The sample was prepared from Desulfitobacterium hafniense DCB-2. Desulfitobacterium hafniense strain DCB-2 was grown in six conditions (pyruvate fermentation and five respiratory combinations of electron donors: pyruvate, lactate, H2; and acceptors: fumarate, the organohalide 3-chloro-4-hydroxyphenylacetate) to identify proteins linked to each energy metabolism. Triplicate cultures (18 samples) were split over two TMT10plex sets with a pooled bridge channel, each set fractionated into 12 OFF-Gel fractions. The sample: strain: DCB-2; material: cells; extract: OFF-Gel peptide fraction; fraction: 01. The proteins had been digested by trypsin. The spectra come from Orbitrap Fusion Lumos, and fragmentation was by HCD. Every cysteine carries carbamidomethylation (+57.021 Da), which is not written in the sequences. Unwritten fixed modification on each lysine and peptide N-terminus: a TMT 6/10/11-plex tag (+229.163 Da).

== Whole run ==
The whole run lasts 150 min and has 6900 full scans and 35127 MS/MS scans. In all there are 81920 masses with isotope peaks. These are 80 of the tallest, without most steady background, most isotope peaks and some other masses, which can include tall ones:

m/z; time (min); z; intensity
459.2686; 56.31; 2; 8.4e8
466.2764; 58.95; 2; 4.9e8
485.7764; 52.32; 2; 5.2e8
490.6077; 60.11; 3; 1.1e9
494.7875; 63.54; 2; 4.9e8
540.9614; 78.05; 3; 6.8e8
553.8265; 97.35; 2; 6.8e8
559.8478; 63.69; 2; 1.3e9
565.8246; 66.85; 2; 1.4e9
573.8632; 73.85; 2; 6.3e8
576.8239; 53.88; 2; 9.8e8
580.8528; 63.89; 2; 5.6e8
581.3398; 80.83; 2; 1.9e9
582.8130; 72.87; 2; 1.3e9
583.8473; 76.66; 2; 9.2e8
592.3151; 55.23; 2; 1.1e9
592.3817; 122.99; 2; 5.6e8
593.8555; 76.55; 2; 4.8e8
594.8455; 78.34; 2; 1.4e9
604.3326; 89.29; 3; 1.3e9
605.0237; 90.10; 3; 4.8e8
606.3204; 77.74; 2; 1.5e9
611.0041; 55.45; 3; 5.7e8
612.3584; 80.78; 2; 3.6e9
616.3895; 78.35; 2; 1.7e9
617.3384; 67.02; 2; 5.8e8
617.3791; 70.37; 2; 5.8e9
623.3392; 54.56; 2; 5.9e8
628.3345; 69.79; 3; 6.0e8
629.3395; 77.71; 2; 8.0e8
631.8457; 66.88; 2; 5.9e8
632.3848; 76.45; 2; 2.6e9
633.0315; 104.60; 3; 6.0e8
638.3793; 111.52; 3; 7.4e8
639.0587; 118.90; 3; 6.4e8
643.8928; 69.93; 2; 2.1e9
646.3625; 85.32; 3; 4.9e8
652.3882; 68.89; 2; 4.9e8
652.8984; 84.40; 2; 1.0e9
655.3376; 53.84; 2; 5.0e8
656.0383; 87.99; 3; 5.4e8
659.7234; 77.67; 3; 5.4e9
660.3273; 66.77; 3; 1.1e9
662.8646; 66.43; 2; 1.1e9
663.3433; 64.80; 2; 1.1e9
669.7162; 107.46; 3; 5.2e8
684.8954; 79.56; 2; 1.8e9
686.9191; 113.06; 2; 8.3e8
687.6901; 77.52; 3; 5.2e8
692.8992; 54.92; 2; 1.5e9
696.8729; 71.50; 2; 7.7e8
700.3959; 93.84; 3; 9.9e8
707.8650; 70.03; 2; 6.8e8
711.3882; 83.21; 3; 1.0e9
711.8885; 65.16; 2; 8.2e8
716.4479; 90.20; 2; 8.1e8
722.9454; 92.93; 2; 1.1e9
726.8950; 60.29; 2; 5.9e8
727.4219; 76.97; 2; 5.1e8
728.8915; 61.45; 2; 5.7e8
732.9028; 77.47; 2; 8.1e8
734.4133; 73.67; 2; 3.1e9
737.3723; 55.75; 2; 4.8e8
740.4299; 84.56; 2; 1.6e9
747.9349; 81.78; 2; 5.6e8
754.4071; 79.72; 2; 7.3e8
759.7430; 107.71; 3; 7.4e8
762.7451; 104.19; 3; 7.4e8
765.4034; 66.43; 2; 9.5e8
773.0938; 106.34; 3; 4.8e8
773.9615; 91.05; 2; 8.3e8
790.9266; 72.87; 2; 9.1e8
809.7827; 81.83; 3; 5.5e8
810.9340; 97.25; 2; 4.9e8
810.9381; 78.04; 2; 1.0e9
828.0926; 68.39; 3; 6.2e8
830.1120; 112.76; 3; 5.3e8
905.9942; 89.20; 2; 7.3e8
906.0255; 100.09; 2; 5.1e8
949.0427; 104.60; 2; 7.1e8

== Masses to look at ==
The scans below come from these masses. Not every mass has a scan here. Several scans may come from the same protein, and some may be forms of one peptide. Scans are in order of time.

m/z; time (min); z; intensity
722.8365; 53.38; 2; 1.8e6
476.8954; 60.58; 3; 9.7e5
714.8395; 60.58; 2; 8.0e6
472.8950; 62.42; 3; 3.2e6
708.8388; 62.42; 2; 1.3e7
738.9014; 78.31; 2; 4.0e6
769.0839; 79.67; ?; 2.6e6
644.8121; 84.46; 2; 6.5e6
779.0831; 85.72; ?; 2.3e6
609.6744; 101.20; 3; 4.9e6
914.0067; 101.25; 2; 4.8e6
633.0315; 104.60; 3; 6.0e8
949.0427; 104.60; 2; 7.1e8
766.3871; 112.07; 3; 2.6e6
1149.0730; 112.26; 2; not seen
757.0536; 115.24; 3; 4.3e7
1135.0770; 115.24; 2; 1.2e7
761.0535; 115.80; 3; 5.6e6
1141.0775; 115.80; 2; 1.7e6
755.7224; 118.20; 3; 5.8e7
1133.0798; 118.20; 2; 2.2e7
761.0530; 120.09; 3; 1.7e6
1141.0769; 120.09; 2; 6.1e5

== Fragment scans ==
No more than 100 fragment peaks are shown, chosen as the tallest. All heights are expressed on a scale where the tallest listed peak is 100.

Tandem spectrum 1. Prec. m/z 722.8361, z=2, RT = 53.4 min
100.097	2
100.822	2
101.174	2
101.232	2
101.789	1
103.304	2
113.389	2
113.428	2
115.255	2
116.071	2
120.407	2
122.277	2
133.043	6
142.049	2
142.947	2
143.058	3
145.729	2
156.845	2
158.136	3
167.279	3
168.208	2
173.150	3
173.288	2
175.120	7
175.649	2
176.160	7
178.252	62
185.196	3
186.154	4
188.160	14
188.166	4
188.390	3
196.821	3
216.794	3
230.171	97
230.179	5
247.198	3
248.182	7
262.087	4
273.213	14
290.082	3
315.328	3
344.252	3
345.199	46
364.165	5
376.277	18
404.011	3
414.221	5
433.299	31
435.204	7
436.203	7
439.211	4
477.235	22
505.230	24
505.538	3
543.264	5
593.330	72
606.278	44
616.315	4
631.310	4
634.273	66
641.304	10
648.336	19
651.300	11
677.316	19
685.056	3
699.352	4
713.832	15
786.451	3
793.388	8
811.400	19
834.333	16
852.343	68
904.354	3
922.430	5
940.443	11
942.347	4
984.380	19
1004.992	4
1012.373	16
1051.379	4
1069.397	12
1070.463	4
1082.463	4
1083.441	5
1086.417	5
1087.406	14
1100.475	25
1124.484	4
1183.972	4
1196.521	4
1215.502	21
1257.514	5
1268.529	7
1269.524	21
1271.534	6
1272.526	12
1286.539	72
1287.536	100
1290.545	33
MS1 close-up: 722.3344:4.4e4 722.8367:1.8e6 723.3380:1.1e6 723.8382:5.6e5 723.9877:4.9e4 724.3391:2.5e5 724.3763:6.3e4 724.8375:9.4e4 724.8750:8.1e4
Proposed peptides:
#1 DCEW[Dioxidation]CGK [high]
Identified fragments: 133.043 -> C(cam) immonium | 230.171 -> tag ion | 262.087 -> int CE-CO | 290.082 -> int CE | 345.199 -> b1 | 376.277 -> y1 | 433.299 -> y2 | 477.235 -> a2 | 505.230 -> b2 | 593.330 -> y3 | 606.278 -> a3 | 634.273 -> b3 | 713.832 -> precursor-H2O^2+ | 793.388 -> y4-H2O | 811.400 -> y4 | 834.333 -> b4-H2O | 852.343 -> b4 | 922.430 -> y5-H2O | 940.443 -> y5 | 984.380 -> a5 | 1012.373 -> b5 | 1051.379 -> b6-H2O | 1069.397 -> b6 | 1082.463 -> y6-H2O | 1083.441 -> y6-NH3 | 1100.475 -> y6

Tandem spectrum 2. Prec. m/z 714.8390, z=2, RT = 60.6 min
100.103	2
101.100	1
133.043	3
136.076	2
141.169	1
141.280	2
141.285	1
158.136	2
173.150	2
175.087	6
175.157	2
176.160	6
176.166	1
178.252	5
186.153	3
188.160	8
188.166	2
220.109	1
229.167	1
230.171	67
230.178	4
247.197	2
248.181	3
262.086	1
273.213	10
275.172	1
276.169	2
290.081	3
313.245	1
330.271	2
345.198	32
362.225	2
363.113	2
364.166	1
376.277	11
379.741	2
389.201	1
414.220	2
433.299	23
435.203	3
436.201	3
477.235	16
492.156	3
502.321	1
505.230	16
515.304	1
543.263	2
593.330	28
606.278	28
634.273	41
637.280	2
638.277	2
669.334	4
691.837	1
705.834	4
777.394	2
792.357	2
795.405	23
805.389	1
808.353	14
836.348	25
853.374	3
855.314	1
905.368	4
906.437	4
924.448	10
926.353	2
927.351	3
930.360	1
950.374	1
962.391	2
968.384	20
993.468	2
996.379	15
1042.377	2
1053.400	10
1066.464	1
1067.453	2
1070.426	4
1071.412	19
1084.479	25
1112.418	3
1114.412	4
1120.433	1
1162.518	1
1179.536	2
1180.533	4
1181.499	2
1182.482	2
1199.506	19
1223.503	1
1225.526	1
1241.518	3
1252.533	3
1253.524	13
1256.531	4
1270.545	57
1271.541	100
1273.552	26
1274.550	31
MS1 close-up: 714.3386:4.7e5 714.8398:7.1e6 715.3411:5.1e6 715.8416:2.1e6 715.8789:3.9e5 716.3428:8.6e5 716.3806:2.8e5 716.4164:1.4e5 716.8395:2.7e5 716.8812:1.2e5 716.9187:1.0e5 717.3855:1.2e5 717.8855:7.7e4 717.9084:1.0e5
Relative to scan 1, the neutral mass is about 15.99 Da lighter. The peaks in common include that scan's b1, b2, b3, y1, y2 and y3. Moved by the same mass: that scan's b4 to 836.348, b5 to 996.379, b6 to 1053.400, y4 to 795.405, y5 to 924.448.
Proposed peptides:
#1 DCEW[Oxidation]CGK [high]
Identified fragments: 133.043 -> C(cam) immonium | 230.171 -> tag ion | 345.198 -> b1 | 376.277 -> y1 | 433.299 -> y2 | 477.235 -> a2 | 492.156 -> int CEW[Oxidation] | 505.230 -> b2 | 593.330 -> y3 | 606.278 -> a3 | 634.273 -> b3 | 705.834 -> precursor-H2O^2+ | 777.394 -> y4-H2O | 795.405 -> y4 | 808.353 -> a4 | 836.348 -> b4 | 906.437 -> y5-H2O | 924.448 -> y5 | 968.384 -> a5 | 996.379 -> b5 | 1053.400 -> b6 | 1066.464 -> y6-H2O | 1067.453 -> y6-NH3 | 1084.479 -> y6

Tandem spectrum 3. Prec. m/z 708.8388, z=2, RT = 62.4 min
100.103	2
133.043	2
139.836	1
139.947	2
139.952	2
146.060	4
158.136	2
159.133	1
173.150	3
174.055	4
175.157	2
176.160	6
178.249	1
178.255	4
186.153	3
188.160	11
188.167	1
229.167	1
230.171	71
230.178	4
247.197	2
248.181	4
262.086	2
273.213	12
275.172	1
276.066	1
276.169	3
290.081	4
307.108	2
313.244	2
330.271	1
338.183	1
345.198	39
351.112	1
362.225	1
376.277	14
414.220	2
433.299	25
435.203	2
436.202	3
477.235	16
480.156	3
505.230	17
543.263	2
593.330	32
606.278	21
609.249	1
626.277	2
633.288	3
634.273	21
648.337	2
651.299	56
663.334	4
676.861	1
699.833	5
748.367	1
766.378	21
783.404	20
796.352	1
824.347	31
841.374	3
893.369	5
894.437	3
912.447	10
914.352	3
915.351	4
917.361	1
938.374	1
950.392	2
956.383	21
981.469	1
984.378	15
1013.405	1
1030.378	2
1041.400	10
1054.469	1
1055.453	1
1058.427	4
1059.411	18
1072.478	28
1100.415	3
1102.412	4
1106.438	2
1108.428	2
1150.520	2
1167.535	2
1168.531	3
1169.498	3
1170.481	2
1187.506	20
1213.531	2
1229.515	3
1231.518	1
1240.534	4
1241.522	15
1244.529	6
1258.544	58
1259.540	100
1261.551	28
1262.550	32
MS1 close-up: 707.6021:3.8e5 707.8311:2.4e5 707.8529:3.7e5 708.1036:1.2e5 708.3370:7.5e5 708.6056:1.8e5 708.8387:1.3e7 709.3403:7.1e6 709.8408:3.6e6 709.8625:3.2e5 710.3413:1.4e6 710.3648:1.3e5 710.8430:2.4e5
Relative to scan 2, this peptide measures about 12.00 Da lighter. The peaks in common include that scan's b1, b2, b3, y1, y2 and y3. Shifted by that mass: scan 2's b4 to 824.347, b5 to 984.378, b6 to 1041.400, y4 to 783.404, y5 to 912.447.
Proposed peptides:
#1 DCEW[Trp->Kynurenin]CGK [high]
Identified fragments: 133.043 -> C(cam) immonium | 230.171 -> tag ion | 345.198 -> b1 | 376.277 -> y1 | 433.299 -> y2 | 477.235 -> a2 | 480.156 -> int CEW[Trp->Kynurenin] | 505.230 -> b2 | 593.330 -> y3 | 606.278 -> a3 | 634.273 -> b3 | 699.833 -> precursor-H2O^2+ | 766.378 -> y4-NH3 | 783.404 -> y4 | 796.352 -> a4 | 824.347 -> b4 | 894.437 -> y5-H2O | 912.447 -> y5 | 956.383 -> a5 | 984.378 -> b5 | 1013.405 -> a6 | 1041.400 -> b6 | 1054.469 -> y6-H2O | 1055.453 -> y6-NH3 | 1072.478 -> y6

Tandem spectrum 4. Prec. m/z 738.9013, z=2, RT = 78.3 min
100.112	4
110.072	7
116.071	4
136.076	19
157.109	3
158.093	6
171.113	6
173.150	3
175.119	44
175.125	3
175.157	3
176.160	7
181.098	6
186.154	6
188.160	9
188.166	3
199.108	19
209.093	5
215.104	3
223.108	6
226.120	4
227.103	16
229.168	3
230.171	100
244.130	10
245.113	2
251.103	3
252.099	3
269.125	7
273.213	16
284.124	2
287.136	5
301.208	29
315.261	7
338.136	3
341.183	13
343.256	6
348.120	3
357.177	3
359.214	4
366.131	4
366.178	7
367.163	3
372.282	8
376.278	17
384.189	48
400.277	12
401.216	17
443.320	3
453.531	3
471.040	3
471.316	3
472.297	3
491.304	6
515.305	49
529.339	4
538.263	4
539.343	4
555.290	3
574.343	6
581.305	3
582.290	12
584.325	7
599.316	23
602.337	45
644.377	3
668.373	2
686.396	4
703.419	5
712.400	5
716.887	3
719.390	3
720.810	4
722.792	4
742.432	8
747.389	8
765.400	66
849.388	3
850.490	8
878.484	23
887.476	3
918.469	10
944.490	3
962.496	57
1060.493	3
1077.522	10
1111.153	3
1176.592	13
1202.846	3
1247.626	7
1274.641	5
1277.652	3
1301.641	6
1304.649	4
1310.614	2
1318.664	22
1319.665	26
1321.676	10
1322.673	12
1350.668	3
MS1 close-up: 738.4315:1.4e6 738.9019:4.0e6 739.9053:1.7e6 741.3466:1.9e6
Proposed peptides:
#1 AVDSYIPTPER [very high]
Identified fragments: 136.076 -> Y immonium | 157.109 -> y1-H2O | 158.093 -> y1-NH3 | 171.113 -> int PT-CO | 175.119 -> y1 | 181.098 -> int PT-H2O | 199.108 -> int PT | 209.093 -> int PE-H2O | 215.104 -> int VD | 223.108 -> int SY-CO | 227.103 -> int PE | 230.171 -> tag ion | 251.103 -> int SY | 273.213 -> a1 | 287.136 -> y2-NH3 | 301.208 -> b1 | 348.120 -> int DSY-H2O | 366.131 -> int DSY | 372.282 -> a2 | 384.189 -> y3-NH3 | 400.277 -> b2 | 401.216 -> y3 | 515.305 -> b3 | 574.343 -> a4 | 581.305 -> y5-H2O | 582.290 -> y5-NH3 | 584.325 -> b4-H2O | 599.316 -> y5 | 602.337 -> b4 | 712.400 -> y6 | 747.389 -> b5-H2O | 765.400 -> b5 | 850.490 -> a6 | 878.484 -> b6 | 944.490 -> y8-H2O | 962.496 -> y8 | 1060.493 -> y9-NH3 | 1077.522 -> y9 | 1176.592 -> y10

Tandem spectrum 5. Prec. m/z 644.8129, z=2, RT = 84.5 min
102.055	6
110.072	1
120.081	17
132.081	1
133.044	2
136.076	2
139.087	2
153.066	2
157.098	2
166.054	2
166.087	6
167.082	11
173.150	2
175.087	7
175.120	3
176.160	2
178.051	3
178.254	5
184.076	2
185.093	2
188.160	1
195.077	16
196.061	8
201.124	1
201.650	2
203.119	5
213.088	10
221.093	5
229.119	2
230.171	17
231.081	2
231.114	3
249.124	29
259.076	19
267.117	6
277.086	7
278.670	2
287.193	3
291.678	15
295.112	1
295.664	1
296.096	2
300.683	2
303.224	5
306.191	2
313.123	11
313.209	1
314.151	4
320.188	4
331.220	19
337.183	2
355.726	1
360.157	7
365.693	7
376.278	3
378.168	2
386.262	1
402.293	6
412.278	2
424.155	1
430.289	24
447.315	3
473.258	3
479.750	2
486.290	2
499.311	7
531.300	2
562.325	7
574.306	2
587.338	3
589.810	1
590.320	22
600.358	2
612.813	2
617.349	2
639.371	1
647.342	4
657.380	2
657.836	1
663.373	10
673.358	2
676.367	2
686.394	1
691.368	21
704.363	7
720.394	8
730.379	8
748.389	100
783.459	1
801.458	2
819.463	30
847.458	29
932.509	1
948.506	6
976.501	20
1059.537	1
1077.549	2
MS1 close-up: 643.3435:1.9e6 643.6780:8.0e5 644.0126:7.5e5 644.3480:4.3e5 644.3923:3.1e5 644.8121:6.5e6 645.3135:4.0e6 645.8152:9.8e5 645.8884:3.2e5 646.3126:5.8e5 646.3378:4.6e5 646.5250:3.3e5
Proposed peptides:
#1 TVCTGVEM[Oxidation]F [very high]
Identified fragments: 102.055 -> E immonium | 120.081 -> F immonium | 133.044 -> C(cam) immonium | 157.098 -> int GV | 166.087 -> y1 | 201.124 -> int VE-CO | 229.119 -> int VE | 230.171 -> tag ion | 249.124 -> y2-CH4SO | 259.076 -> int EM[Oxidation]-H2O | 277.086 -> int EM[Oxidation] | 295.112 -> y2-H2O | 303.224 -> a1 | 313.123 -> y2 | 331.220 -> b1 | 378.168 -> y3-CH4SO | 402.293 -> a2 | 412.278 -> b2-H2O | 424.155 -> y3-H2O | 430.289 -> b2 | 562.325 -> a3 | 590.320 -> b3 | 612.813 -> precursor-CH4SO^2+ | 663.373 -> a4 | 673.358 -> b4-H2O | 691.368 -> b4 | 720.394 -> a5 | 730.379 -> b5-H2O | 748.389 -> b5 | 819.463 -> a6 | 847.458 -> b6 | 948.506 -> a7 | 976.501 -> b7 | 1059.537 -> b8-CH4SO

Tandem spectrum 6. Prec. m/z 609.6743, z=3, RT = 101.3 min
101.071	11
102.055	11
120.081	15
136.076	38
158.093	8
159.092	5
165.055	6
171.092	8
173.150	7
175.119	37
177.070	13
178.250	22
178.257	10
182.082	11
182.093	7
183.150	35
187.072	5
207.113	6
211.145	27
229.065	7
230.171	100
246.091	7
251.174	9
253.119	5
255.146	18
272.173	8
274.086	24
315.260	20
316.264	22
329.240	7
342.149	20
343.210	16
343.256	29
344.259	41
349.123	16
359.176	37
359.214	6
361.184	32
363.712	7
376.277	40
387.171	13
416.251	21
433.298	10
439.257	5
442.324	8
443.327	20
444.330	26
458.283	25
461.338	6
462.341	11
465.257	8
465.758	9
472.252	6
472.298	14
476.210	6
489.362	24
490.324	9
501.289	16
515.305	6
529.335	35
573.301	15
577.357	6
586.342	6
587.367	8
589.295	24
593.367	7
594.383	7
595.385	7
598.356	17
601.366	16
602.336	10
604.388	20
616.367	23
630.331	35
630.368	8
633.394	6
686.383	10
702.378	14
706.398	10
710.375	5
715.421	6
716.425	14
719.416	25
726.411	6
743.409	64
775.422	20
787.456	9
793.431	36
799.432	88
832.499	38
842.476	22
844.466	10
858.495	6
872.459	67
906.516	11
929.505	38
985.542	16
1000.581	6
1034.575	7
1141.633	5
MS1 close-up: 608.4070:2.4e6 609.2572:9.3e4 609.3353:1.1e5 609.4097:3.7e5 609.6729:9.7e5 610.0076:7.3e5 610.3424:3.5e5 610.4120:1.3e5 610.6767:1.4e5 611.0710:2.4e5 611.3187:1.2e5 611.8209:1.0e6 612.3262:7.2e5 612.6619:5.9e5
Proposed peptides:
#1 VGDEIEIVGLTEAPR [very high]
Identified fragments: 102.055 -> E immonium | 158.093 -> y1-NH3 | 175.119 -> y1 | 230.171 -> tag ion | 255.146 -> y2-NH3 | 272.173 -> y2 | 329.240 -> b1 | 343.210 -> y3 | 472.252 -> y4 | 501.289 -> b3 | 573.301 -> y5 | 602.336 -> a4 | 630.331 -> b4 | 686.383 -> y6 | 715.421 -> a5 | 743.409 -> b5 | 842.476 -> y8 | 844.466 -> a6 | 872.459 -> b6 | 985.542 -> b7 | 1141.633 -> b9

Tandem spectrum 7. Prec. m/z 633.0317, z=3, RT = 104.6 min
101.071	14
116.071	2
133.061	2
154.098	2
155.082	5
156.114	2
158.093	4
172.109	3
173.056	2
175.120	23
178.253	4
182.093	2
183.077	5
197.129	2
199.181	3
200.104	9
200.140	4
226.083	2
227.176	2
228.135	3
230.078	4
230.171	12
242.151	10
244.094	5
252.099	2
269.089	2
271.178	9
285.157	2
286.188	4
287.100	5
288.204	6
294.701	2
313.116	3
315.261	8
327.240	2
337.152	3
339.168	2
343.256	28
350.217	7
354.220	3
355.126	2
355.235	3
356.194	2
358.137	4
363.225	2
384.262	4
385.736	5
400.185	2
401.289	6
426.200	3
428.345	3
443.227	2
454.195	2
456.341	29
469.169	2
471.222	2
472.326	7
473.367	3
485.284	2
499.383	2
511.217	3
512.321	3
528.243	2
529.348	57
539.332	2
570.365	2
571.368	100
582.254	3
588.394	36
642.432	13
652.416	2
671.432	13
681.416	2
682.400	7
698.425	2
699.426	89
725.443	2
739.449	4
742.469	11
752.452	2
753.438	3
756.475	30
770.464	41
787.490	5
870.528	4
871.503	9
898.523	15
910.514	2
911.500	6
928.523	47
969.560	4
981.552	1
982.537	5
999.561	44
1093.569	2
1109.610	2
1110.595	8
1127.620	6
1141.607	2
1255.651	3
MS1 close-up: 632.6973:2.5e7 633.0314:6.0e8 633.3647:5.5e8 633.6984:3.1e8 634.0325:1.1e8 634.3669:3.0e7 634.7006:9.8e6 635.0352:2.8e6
Proposed peptides:
#1 LLDQAQAGDNIGALLR [very high]
Identified fragments: 101.071 -> Q immonium | 158.093 -> y1-NH3 | 172.109 -> int QA-CO | 173.056 -> int GD | 175.120 -> y1 | 199.181 -> int LL-CO | 200.104 -> int QA | 200.140 -> int NI-CO | 227.176 -> int LL | 228.135 -> int NI | 230.078 -> int DN | 230.171 -> tag ion | 242.151 -> int IGA | 244.094 -> int DQ | 271.178 -> y2-NH3 | 285.157 -> int NIG | 287.100 -> int GDN | 288.204 -> y2 | 315.261 -> a1 | 343.256 -> b1 | 355.235 -> int IGAL | 356.194 -> int NIGA | 358.137 -> int AGDN | 384.262 -> y3-NH3 | 400.185 -> int GDNI | 401.289 -> y3 | 428.345 -> a2 | 456.341 -> b2 | 472.326 -> y4 | 512.321 -> y5-NH3 | 529.348 -> y5 | 571.368 -> b3 | 642.432 -> y6 | 671.432 -> a4 | 681.416 -> b4-H2O | 682.400 -> b4-NH3 | 699.426 -> b4 | 739.449 -> y7-NH3 | 742.469 -> a5 | 752.452 -> b5-H2O | 753.438 -> b5-NH3 | 756.475 -> y7 | 770.464 -> b5 | 870.528 -> a6 | 871.503 -> y8 | 898.523 -> b6 | 910.514 -> y9-H2O | 911.500 -> y9-NH3 | 928.523 -> y9 | 969.560 -> b7 | 981.552 -> y10-H2O | 982.537 -> y10-NH3 | 999.561 -> y10 | 1109.610 -> y11-H2O | 1110.595 -> y11-NH3 | 1127.620 -> y11 | 1141.607 -> b9 | 1255.651 -> b10

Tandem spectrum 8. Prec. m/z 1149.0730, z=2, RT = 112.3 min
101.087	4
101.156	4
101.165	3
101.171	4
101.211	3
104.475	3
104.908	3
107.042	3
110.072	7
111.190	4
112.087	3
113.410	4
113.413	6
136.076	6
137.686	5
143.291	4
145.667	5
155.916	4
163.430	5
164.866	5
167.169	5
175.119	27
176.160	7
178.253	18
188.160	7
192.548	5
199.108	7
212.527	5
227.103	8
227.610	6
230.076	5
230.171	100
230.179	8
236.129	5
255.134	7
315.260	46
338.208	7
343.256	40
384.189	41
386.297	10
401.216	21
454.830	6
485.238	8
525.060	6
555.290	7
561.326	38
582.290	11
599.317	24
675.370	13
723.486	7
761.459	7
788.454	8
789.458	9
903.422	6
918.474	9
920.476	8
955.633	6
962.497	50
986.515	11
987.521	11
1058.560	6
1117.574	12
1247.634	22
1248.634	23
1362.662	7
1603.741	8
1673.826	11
Relative to scan 4, this peptide measures about 820.34 Da heavier. Recurring here: scan 4's y1, y3, y5 and y8.
Proposed peptides:
#1 IW[Dioxidation]NLM[Oxidation]DAVDSYIPTPER [high]
Identified fragments: 112.087 -> R-NH3 immonium | 136.076 -> Y immonium | 175.119 -> y1 | 199.108 -> int PT | 227.103 -> int PE | 230.171 -> tag ion | 315.260 -> a1 | 343.256 -> b1 | 384.189 -> y3-NH3 | 401.216 -> y3 | 485.238 -> y4-NH3 | 561.326 -> b2 | 582.290 -> y5-NH3 | 599.317 -> y5 | 675.370 -> b3 | 788.454 -> b4 | 962.497 -> y8 | 986.515 -> b6-CH4SO | 987.521 -> b6-CH4SO 13C | 1247.634 -> y11 | 1248.634 -> y11 13C | 1362.662 -> y12

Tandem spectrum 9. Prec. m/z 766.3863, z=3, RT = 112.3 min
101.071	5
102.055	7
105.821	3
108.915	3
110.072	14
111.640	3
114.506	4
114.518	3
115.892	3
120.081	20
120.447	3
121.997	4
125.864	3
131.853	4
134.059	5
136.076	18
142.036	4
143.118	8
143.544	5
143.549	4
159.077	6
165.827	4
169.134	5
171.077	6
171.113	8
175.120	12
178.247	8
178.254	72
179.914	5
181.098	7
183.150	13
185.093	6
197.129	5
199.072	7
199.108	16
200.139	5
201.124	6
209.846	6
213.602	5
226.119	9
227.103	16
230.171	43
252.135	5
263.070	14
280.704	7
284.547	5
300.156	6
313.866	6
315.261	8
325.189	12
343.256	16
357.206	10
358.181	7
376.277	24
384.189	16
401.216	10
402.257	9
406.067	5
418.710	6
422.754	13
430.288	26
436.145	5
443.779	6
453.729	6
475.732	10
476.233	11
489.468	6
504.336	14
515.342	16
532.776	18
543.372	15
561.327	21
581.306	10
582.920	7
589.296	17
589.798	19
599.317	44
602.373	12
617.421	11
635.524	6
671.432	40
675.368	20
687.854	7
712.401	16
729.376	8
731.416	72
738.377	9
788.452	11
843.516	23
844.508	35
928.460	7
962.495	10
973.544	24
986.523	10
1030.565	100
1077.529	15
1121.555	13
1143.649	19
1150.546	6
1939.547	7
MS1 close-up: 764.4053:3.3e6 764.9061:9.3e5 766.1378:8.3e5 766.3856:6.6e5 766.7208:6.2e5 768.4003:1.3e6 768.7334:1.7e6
The same neutral mass as scan 8, at another charge and at about the same time. Shared peaks include scan 8's b1, b2, b3, b4, y1, y3, y5 and y8.
Proposed peptides:
#1 IW[Dioxidation]NLM[Oxidation]DAVDSYIPTPER [high]
Identified fragments: 102.055 -> E immonium | 136.076 -> Y immonium | 175.120 -> y1 | 230.171 -> tag ion | 315.261 -> a1 | 343.256 -> b1 | 384.189 -> y3-NH3 | 401.216 -> y3 | 561.327 -> b2 | 581.306 -> y5-H2O | 599.317 -> y5 | 675.368 -> b3 | 712.401 -> y6 | 788.452 -> b4 | 962.495 -> y8 | 986.523 -> b6-CH4SO | 1077.529 -> y9 | 1121.555 -> b7

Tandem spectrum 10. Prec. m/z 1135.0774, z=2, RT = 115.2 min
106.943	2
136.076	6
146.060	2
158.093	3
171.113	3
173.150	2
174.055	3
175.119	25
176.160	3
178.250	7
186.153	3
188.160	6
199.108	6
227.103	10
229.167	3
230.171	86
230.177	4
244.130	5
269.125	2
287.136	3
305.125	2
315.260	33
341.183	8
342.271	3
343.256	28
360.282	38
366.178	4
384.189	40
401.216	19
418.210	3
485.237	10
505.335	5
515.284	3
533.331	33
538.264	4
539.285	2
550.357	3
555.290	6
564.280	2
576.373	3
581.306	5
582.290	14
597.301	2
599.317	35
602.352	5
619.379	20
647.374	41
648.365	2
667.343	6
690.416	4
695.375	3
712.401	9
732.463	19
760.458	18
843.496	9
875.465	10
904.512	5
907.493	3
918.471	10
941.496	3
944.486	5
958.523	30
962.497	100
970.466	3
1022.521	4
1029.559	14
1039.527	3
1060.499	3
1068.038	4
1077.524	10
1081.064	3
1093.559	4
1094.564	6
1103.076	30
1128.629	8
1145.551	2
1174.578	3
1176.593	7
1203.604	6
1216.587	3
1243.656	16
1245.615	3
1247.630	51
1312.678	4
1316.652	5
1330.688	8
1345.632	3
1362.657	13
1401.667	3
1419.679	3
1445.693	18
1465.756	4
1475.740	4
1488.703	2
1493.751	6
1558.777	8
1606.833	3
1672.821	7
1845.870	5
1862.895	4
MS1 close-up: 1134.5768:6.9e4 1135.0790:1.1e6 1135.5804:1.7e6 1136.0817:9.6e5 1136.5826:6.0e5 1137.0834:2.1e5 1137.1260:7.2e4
Relative to scan 8, this peptide measures about 27.99 Da lighter. Shared peaks include scan 8's b1, y1, y3, y5, y8, y11 and y12. Shifted by that mass: that scan's b2 to 533.331, b3 to 647.374, b4 to 760.458.
Proposed peptides:
#1 IW[Trp->Kynurenin]NLM[Oxidation]DAVDSYIPTPER [high]
Identified fragments: 136.076 -> Y immonium | 158.093 -> y1-NH3 | 171.113 -> int AV | 175.119 -> y1 | 199.108 -> int PT | 227.103 -> int PE | 230.171 -> tag ion | 287.136 -> y2-NH3 | 305.125 -> int W[Trp->Kynurenin]N | 315.260 -> a1 | 343.256 -> b1 | 384.189 -> y3-NH3 | 401.216 -> y3 | 418.210 -> int W[Trp->Kynurenin]NL | 485.237 -> y4-NH3 | 505.335 -> a2 | 533.331 -> b2 | 581.306 -> y5-H2O | 582.290 -> y5-NH3 | 599.317 -> y5 | 619.379 -> a3 | 647.374 -> b3 | 695.375 -> y6-NH3 | 712.401 -> y6 | 732.463 -> a4 | 760.458 -> b4 | 843.496 -> b5-CH4SO | 875.465 -> y7 | 907.493 -> b5 | 944.486 -> y8-H2O | 958.523 -> b6-CH4SO | 962.497 -> y8 | 1022.521 -> b6 | 1029.559 -> b7-CH4SO | 1060.499 -> y9-NH3 | 1077.524 -> y9 | 1093.559 -> b7 | 1103.076 -> precursor-CH4SO^2+ | 1128.629 -> b8-CH4SO | 1176.593 -> y10 | 1243.656 -> b9-CH4SO | 1247.630 -> y11 | 1330.688 -> b10-CH4SO | 1345.632 -> y12-NH3 | 1362.657 -> y12 | 1445.693 -> y13-CH4SO | 1493.751 -> b11-CH4SO | 1558.777 -> y14-CH4SO | 1606.833 -> b12-CH4SO | 1672.821 -> y15-CH4SO | 1862.895 -> y16-CH4SO

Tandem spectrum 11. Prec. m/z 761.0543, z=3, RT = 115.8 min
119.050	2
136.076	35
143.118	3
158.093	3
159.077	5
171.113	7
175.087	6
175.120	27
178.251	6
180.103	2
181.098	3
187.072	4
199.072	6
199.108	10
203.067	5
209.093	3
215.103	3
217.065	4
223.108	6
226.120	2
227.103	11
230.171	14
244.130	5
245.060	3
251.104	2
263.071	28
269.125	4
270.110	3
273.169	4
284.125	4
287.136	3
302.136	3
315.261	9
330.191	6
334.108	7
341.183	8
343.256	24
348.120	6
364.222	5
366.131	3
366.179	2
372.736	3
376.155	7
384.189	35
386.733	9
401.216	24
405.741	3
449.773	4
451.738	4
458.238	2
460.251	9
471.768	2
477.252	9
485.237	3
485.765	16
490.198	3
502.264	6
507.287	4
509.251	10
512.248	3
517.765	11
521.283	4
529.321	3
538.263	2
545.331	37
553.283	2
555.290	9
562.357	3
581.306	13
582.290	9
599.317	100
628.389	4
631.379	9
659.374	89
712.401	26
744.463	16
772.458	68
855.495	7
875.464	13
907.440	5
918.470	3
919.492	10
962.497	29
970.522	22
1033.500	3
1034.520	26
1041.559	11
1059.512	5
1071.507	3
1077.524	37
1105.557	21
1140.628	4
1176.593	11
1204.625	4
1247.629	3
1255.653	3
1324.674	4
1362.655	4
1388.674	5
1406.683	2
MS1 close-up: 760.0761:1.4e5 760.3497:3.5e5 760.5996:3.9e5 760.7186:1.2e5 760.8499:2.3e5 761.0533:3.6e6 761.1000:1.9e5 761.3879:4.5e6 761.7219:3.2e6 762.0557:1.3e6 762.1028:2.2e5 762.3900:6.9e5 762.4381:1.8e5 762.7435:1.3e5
Compared with scan 10, the neutral mass is about 12.00 Da heavier. The peaks in common include scan 10's y5, y6, y7, y8, y9, y10, y11 and y12. Shifted by that mass: scan 10's b2 to 545.331, b3 to 659.374, b4 to 772.458, b5 to 919.492, b6 to 1034.520.
Proposed peptides:
#1 IW[Oxidation]NLM[Oxidation]DAVDSYIPTPER [high]
Identified fragments: 136.076 -> Y immonium | 143.118 -> int AV-CO | 158.093 -> y1-NH3 | 159.077 -> int DA-CO | 171.113 -> int AV | 175.120 -> y1 | 181.098 -> int PT-H2O | 187.072 -> int DA | 199.108 -> int PT | 203.067 -> int DS | 209.093 -> int PE-H2O | 215.103 -> int VD | 223.108 -> int SY-CO | 227.103 -> int PE | 230.171 -> tag ion | 251.104 -> int SY | 263.071 -> int M[Oxidation]D | 284.125 -> int VDS-H2O | 287.136 -> y2-NH3 | 302.136 -> int VDS | 315.261 -> a1 | 334.108 -> int M[Oxidation]DA | 343.256 -> b1 | 348.120 -> int DSY-H2O | 366.131 -> int DSY | 376.155 -> int LM[Oxidation]D | 384.189 -> y3-NH3 | 401.216 -> y3 | 485.237 -> y4-NH3 | 490.198 -> int NLM[Oxidation]D | 502.264 -> y4 | 545.331 -> b2 | 581.306 -> y5-H2O | 582.290 -> y5-NH3 | 599.317 -> y5 | 631.379 -> a3 | 659.374 -> b3 | 712.401 -> y6 | 744.463 -> a4 | 772.458 -> b4 | 855.495 -> b5-CH4SO | 875.464 -> y7 | 919.492 -> b5 | 962.497 -> y8 | 970.522 -> b6-CH4SO | 1034.520 -> b6 | 1041.559 -> b7-CH4SO | 1059.512 -> y9-H2O | 1077.524 -> y9 | 1105.557 -> b7 | 1140.628 -> b8-CH4SO | 1176.593 -> y10 | 1204.625 -> b8 | 1247.629 -> y11 | 1255.653 -> b9-CH4SO | 1362.655 -> y12 | 1388.674 -> b10-H2O | 1406.683 -> b10

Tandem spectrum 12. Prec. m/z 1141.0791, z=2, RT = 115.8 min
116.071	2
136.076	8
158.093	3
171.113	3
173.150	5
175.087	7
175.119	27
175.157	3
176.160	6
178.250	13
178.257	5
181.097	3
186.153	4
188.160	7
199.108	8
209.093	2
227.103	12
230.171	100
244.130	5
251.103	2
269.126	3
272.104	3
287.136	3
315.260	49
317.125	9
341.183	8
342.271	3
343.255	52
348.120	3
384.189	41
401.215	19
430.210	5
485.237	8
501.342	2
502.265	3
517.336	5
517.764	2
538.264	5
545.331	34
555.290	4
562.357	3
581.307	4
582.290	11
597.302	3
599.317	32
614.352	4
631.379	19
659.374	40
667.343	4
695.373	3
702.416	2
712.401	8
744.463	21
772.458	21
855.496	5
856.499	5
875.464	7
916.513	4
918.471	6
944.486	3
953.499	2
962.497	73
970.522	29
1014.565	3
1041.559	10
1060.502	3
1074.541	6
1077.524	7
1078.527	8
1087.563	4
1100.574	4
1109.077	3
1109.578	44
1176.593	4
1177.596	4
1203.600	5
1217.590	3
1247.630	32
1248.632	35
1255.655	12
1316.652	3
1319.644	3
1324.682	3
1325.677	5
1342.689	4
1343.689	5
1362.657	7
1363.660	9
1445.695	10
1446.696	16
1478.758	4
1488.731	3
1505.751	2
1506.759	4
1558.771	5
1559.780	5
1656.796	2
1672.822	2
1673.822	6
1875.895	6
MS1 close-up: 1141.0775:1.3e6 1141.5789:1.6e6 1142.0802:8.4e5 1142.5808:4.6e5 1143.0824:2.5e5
Same neutral mass as scan 11, at another charge and at about the same time. Recurring here: scan 11's y5, y6, y7, y8, y9, y10, y11 and y12.
Proposed peptides:
#1 IW[Oxidation]NLM[Oxidation]DAVDSYIPTPER [high]
Identified fragments: 136.076 -> Y immonium | 158.093 -> y1-NH3 | 171.113 -> int AV | 175.119 -> y1 | 181.097 -> int PT-H2O | 199.108 -> int PT | 209.093 -> int PE-H2O | 227.103 -> int PE | 230.171 -> tag ion | 251.103 -> int SY | 287.136 -> y2-NH3 | 315.260 -> a1 | 317.125 -> int W[Oxidation]N | 343.255 -> b1 | 384.189 -> y3-NH3 | 401.215 -> y3 | 430.210 -> int W[Oxidation]NL | 485.237 -> y4-NH3 | 502.265 -> y4 | 517.336 -> a2 | 545.331 -> b2 | 581.307 -> y5-H2O | 582.290 -> y5-NH3 | 599.317 -> y5 | 631.379 -> a3 | 659.374 -> b3 | 695.373 -> y6-NH3 | 712.401 -> y6 | 744.463 -> a4 | 772.458 -> b4 | 855.496 -> b5-CH4SO | 856.499 -> b5-CH4SO 13C | 875.464 -> y7 | 944.486 -> y8-H2O | 962.497 -> y8 | 970.522 -> b6-CH4SO | 1041.559 -> b7-CH4SO | 1060.502 -> y9-NH3 | 1077.524 -> y9 | 1078.527 -> y9 13C | 1109.077 -> precursor-CH4SO^2+ | 1176.593 -> y10 | 1177.596 -> y10 13C | 1247.630 -> y11 | 1248.632 -> y11 13C | 1255.655 -> b9-CH4SO | 1319.644 -> b9 | 1342.689 -> b10-CH4SO | 1343.689 -> b10-CH4SO 13C | 1362.657 -> y12 | 1363.660 -> y12 13C | 1445.695 -> y13-CH4SO | 1446.696 -> y13-CH4SO 13C | 1505.751 -> b11-CH4SO | 1506.759 -> b11-CH4SO 13C | 1558.771 -> y14-CH4SO | 1559.780 -> y14-CH4SO 13C | 1672.822 -> y15-CH4SO

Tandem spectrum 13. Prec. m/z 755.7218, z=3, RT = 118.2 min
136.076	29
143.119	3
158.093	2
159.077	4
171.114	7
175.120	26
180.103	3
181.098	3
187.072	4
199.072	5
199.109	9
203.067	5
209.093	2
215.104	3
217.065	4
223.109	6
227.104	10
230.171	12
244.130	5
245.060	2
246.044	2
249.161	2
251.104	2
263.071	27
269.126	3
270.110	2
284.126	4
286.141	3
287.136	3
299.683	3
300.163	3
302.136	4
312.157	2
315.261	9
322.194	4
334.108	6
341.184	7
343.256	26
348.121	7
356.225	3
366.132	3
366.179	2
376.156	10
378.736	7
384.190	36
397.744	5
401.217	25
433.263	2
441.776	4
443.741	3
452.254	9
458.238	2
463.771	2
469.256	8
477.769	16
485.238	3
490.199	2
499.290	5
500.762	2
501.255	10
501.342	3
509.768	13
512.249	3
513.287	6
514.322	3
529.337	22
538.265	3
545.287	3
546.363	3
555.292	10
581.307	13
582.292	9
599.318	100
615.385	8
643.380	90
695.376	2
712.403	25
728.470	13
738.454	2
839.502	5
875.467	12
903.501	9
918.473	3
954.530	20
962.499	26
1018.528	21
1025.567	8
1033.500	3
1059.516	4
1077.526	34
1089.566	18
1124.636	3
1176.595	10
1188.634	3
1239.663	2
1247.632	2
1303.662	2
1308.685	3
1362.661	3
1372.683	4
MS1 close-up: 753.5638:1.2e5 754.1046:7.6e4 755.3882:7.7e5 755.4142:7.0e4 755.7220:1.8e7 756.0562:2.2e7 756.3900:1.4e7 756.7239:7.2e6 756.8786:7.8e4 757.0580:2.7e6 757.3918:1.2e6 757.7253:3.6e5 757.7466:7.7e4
Compared with scan 11, the neutral mass is about 16.00 Da lighter. The peaks in common include that scan's y5, y6, y7, y8, y9, y10, y11 and y12. Moved by the same mass: that scan's b2 to 529.337, b3 to 643.380, b5 to 903.501, b6 to 1018.528, b7 to 1089.566.
Proposed peptides:
#1 IWNLM[Oxidation]DAVDSYIPTPER [very high]
Identified fragments: 136.076 -> Y immonium | 143.119 -> int AV-CO | 158.093 -> y1-NH3 | 159.077 -> int DA-CO | 171.114 -> int AV | 175.120 -> y1 | 181.098 -> int PT-H2O | 187.072 -> int DA | 199.109 -> int PT | 203.067 -> int DS | 209.093 -> int PE-H2O | 215.104 -> int VD | 223.109 -> int SY-CO | 227.104 -> int PE | 230.171 -> tag ion | 251.104 -> int SY | 263.071 -> int M[Oxidation]D | 284.126 -> int VDS-H2O | 286.141 -> int DAV | 287.136 -> y2-NH3 | 300.163 -> y5^2+ | 302.136 -> int VDS | 315.261 -> a1 | 334.108 -> int M[Oxidation]DA | 343.256 -> b1 | 348.121 -> int DSY-H2O | 366.132 -> int DSY | 376.156 -> int LM[Oxidation]D | 384.190 -> y3-NH3 | 401.217 -> y3 | 485.238 -> y4-NH3 | 490.199 -> int NLM[Oxidation]D | 501.342 -> a2 | 529.337 -> b2 | 581.307 -> y5-H2O | 582.292 -> y5-NH3 | 599.318 -> y5 | 615.385 -> a3 | 643.380 -> b3 | 695.376 -> y6-NH3 | 712.403 -> y6 | 738.454 -> b4-H2O | 839.502 -> b5-CH4SO | 875.467 -> y7 | 903.501 -> b5 | 954.530 -> b6-CH4SO | 962.499 -> y8 | 1018.528 -> b6 | 1025.567 -> b7-CH4SO | 1059.516 -> y9-H2O | 1077.526 -> y9 | 1089.566 -> b7 | 1124.636 -> b8-CH4SO | 1176.595 -> y10 | 1188.634 -> b8 | 1239.663 -> b9-CH4SO | 1247.632 -> y11 | 1303.662 -> b9 | 1362.661 -> y12 | 1372.683 -> b10-H2O

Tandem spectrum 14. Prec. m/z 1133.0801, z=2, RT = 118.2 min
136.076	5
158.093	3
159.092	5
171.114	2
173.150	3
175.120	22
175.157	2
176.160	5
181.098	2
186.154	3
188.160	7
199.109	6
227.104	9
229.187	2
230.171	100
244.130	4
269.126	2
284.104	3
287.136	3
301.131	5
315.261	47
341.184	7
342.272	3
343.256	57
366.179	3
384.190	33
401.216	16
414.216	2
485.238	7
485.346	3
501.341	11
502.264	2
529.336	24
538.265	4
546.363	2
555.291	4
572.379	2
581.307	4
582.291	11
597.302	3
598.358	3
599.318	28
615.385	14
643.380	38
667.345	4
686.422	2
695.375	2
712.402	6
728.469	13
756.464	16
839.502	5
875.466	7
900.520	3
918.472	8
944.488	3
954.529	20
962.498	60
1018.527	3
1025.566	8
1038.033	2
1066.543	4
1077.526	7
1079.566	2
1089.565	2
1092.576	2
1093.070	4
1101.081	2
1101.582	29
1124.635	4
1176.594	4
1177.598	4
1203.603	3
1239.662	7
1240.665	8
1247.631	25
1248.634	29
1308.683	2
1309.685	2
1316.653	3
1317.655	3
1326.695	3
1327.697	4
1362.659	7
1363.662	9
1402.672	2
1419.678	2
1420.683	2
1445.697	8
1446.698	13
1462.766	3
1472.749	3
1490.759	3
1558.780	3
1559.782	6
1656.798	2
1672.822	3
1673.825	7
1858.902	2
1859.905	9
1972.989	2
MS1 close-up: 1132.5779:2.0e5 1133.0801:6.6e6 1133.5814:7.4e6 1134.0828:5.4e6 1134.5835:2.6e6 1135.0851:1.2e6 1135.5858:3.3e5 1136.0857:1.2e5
Same neutral mass as scan 13, in a different charge state and at about the same time. Shared peaks include that scan's y5, y6, y7, y8, y9, y10, y11 and y12.
Proposed peptides:
#1 IWNLM[Oxidation]DAVDSYIPTPER [very high]
Identified fragments: 136.076 -> Y immonium | 158.093 -> y1-NH3 | 159.092 -> W immonium | 171.114 -> int AV | 175.120 -> y1 | 181.098 -> int PT-H2O | 199.109 -> int PT | 227.104 -> int PE | 230.171 -> tag ion | 287.136 -> y2-NH3 | 301.131 -> int WN | 315.261 -> a1 | 343.256 -> b1 | 384.190 -> y3-NH3 | 401.216 -> y3 | 414.216 -> int WNL | 485.238 -> y4-NH3 | 501.341 -> a2 | 502.264 -> y4 | 529.336 -> b2 | 581.307 -> y5-H2O | 582.291 -> y5-NH3 | 599.318 -> y5 | 615.385 -> a3 | 643.380 -> b3 | 695.375 -> y6-NH3 | 712.402 -> y6 | 728.469 -> a4 | 756.464 -> b4 | 839.502 -> b5-CH4SO | 875.466 -> y7 | 944.488 -> y8-H2O | 954.529 -> b6-CH4SO | 962.498 -> y8 | 1018.527 -> b6 | 1025.566 -> b7-CH4SO | 1077.526 -> y9 | 1089.565 -> b7 | 1101.081 -> precursor-CH4SO^2+ | 1124.635 -> b8-CH4SO | 1176.594 -> y10 | 1177.598 -> y10 13C | 1239.662 -> b9-CH4SO | 1240.665 -> b9-CH4SO 13C | 1247.631 -> y11 | 1248.634 -> y11 13C | 1326.695 -> b10-CH4SO | 1327.697 -> b10-CH4SO 13C | 1362.659 -> y12 | 1363.662 -> y12 13C | 1445.697 -> y13-CH4SO | 1446.698 -> y13-CH4SO 13C | 1558.780 -> y14-CH4SO | 1672.822 -> y15-CH4SO | 1858.902 -> y16-CH4SO

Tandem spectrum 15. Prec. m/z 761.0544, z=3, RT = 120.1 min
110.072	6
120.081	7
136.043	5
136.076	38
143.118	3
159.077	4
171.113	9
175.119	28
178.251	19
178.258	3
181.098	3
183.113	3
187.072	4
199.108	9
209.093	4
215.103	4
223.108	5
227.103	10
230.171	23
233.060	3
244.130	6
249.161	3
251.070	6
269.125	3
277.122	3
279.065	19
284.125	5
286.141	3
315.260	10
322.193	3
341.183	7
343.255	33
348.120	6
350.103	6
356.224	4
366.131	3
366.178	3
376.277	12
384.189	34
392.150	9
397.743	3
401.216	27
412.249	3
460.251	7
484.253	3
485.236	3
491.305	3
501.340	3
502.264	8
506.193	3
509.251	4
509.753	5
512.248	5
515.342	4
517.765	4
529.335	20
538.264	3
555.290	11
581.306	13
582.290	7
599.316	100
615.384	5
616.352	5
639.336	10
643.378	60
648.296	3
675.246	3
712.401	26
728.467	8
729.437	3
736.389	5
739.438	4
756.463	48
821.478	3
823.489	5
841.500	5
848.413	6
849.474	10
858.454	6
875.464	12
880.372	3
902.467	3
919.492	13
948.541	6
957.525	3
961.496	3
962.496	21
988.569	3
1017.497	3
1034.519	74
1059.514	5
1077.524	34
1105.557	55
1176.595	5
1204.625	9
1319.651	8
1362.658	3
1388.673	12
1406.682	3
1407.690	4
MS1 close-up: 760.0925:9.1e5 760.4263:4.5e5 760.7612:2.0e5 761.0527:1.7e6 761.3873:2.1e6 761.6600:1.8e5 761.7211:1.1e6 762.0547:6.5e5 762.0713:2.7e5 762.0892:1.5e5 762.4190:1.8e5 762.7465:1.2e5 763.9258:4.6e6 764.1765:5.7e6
Compared with scan 8, the neutral mass is about 15.99 Da lighter. Recurring here: scan 8's b1, y1, y3, y5, y8 and y12.
Proposed peptides:
#1 IWNLM[Dioxidation]DAVDSYIPTPER [high]
Identified fragments: 136.076 -> Y immonium | 143.118 -> int AV-CO | 159.077 -> int DA-CO | 171.113 -> int AV | 175.119 -> y1 | 181.098 -> int PT-H2O | 187.072 -> int DA | 199.108 -> int PT | 209.093 -> int PE-H2O | 215.103 -> int VD | 227.103 -> int PE | 230.171 -> tag ion | 251.070 -> int M[Dioxidation]D-CO | 277.122 -> int LM[Dioxidation] | 279.065 -> int M[Dioxidation]D | 286.141 -> int DAV | 315.260 -> a1 | 343.255 -> b1 | 348.120 -> int DSY-H2O | 350.103 -> int M[Dioxidation]DA | 366.131 -> int DSY | 384.189 -> y3-NH3 | 392.150 -> int LM[Dioxidation]D | 401.216 -> y3 | 484.253 -> y4-H2O | 485.236 -> y4-NH3 | 501.340 -> a2 | 502.264 -> y4 | 506.193 -> int NLM[Dioxidation]D | 529.335 -> b2 | 581.306 -> y5-H2O | 582.290 -> y5-NH3 | 599.316 -> y5 | 615.384 -> a3 | 643.378 -> b3 | 712.401 -> y6 | 728.467 -> a4 | 739.438 -> b4-NH3 | 756.463 -> b4 | 875.464 -> y7 | 902.467 -> b5-NH3 | 919.492 -> b5 | 962.496 -> y8 | 1017.497 -> b6-NH3 | 1034.519 -> b6 | 1059.514 -> y9-H2O | 1077.524 -> y9 | 1105.557 -> b7 | 1176.595 -> y10 | 1204.625 -> b8 | 1319.651 -> b9 | 1362.658 -> y12 | 1388.673 -> b10-H2O | 1406.682 -> b10 | 1407.690 -> b10 13C

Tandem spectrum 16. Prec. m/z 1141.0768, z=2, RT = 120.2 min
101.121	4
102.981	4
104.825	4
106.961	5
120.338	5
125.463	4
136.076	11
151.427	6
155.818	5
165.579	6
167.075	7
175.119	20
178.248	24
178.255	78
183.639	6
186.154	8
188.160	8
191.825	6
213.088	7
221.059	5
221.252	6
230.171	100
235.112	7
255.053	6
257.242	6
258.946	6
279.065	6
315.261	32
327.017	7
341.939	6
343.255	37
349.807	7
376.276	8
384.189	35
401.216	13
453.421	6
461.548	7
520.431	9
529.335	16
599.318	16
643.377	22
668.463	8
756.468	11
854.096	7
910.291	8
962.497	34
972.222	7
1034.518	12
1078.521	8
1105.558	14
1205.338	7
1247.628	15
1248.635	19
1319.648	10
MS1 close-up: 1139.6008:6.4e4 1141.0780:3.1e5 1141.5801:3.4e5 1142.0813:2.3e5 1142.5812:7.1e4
The same neutral mass as scan 15, in a different charge state and at about the same time. Shared peaks include that scan's b4, b6, b7, b9, y1, y3, y5 and y8.
Proposed peptides:
#1 IWNLM[Dioxidation]DAVDSYIPTPER [high]
Identified fragments: 136.076 -> Y immonium | 175.119 -> y1 | 230.171 -> tag ion | 279.065 -> int M[Dioxidation]D | 315.261 -> a1 | 343.255 -> b1 | 384.189 -> y3-NH3 | 401.216 -> y3 | 529.335 -> b2 | 599.318 -> y5 | 643.377 -> b3 | 756.468 -> b4 | 962.497 -> y8 | 1034.518 -> b6 | 1105.558 -> b7 | 1247.628 -> y11 | 1248.635 -> y11 13C | 1319.648 -> b9

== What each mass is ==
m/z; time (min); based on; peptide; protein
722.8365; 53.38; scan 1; DCEW[Dioxidation]CGK; tuf
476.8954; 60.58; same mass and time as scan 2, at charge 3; DCEW[Oxidation]CGK; tuf
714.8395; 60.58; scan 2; DCEW[Oxidation]CGK; tuf
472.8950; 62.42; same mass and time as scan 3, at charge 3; DCEW[Trp->Kynurenin]CGK; tuf
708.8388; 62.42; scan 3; DCEW[Trp->Kynurenin]CGK; tuf
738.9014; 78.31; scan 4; AVDSYIPTPER; tuf
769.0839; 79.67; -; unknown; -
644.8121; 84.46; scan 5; TVCTGVEM[Oxidation]F; tuf
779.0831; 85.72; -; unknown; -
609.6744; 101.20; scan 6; VGDEIEIVGLTEAPR; tuf
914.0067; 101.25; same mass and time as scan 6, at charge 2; VGDEIEIVGLTEAPR; tuf
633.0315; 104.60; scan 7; LLDQAQAGDNIGALLR; tuf
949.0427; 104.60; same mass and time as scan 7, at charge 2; LLDQAQAGDNIGALLR; tuf
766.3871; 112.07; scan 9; IW[Dioxidation]NLM[Oxidation]DAVDSYIPTPER; tuf
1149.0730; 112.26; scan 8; IW[Dioxidation]NLM[Oxidation]DAVDSYIPTPER; tuf
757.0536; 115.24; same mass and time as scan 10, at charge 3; IW[Trp->Kynurenin]NLM[Oxidation]DAVDSYIPTPER; tuf
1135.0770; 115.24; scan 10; IW[Trp->Kynurenin]NLM[Oxidation]DAVDSYIPTPER; tuf
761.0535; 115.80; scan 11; IW[Oxidation]NLM[Oxidation]DAVDSYIPTPER; tuf
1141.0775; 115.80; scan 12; IW[Oxidation]NLM[Oxidation]DAVDSYIPTPER; tuf
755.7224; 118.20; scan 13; IWNLM[Oxidation]DAVDSYIPTPER; tuf
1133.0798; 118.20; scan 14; IWNLM[Oxidation]DAVDSYIPTPER; tuf
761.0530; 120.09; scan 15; IWNLM[Dioxidation]DAVDSYIPTPER; tuf
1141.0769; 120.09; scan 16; IWNLM[Dioxidation]DAVDSYIPTPER; tuf

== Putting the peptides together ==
- Scans 1, 2, 3, 4, 5, 6, 7, 8, 9, 10, 11, 12, 13, 14, 15 and 16: 6 peptides of Elongation factor Tu (tuf, B8G1W4). These scans cover residues 187-210, 244-258, 260-268 and 271-286 of its 400 residues.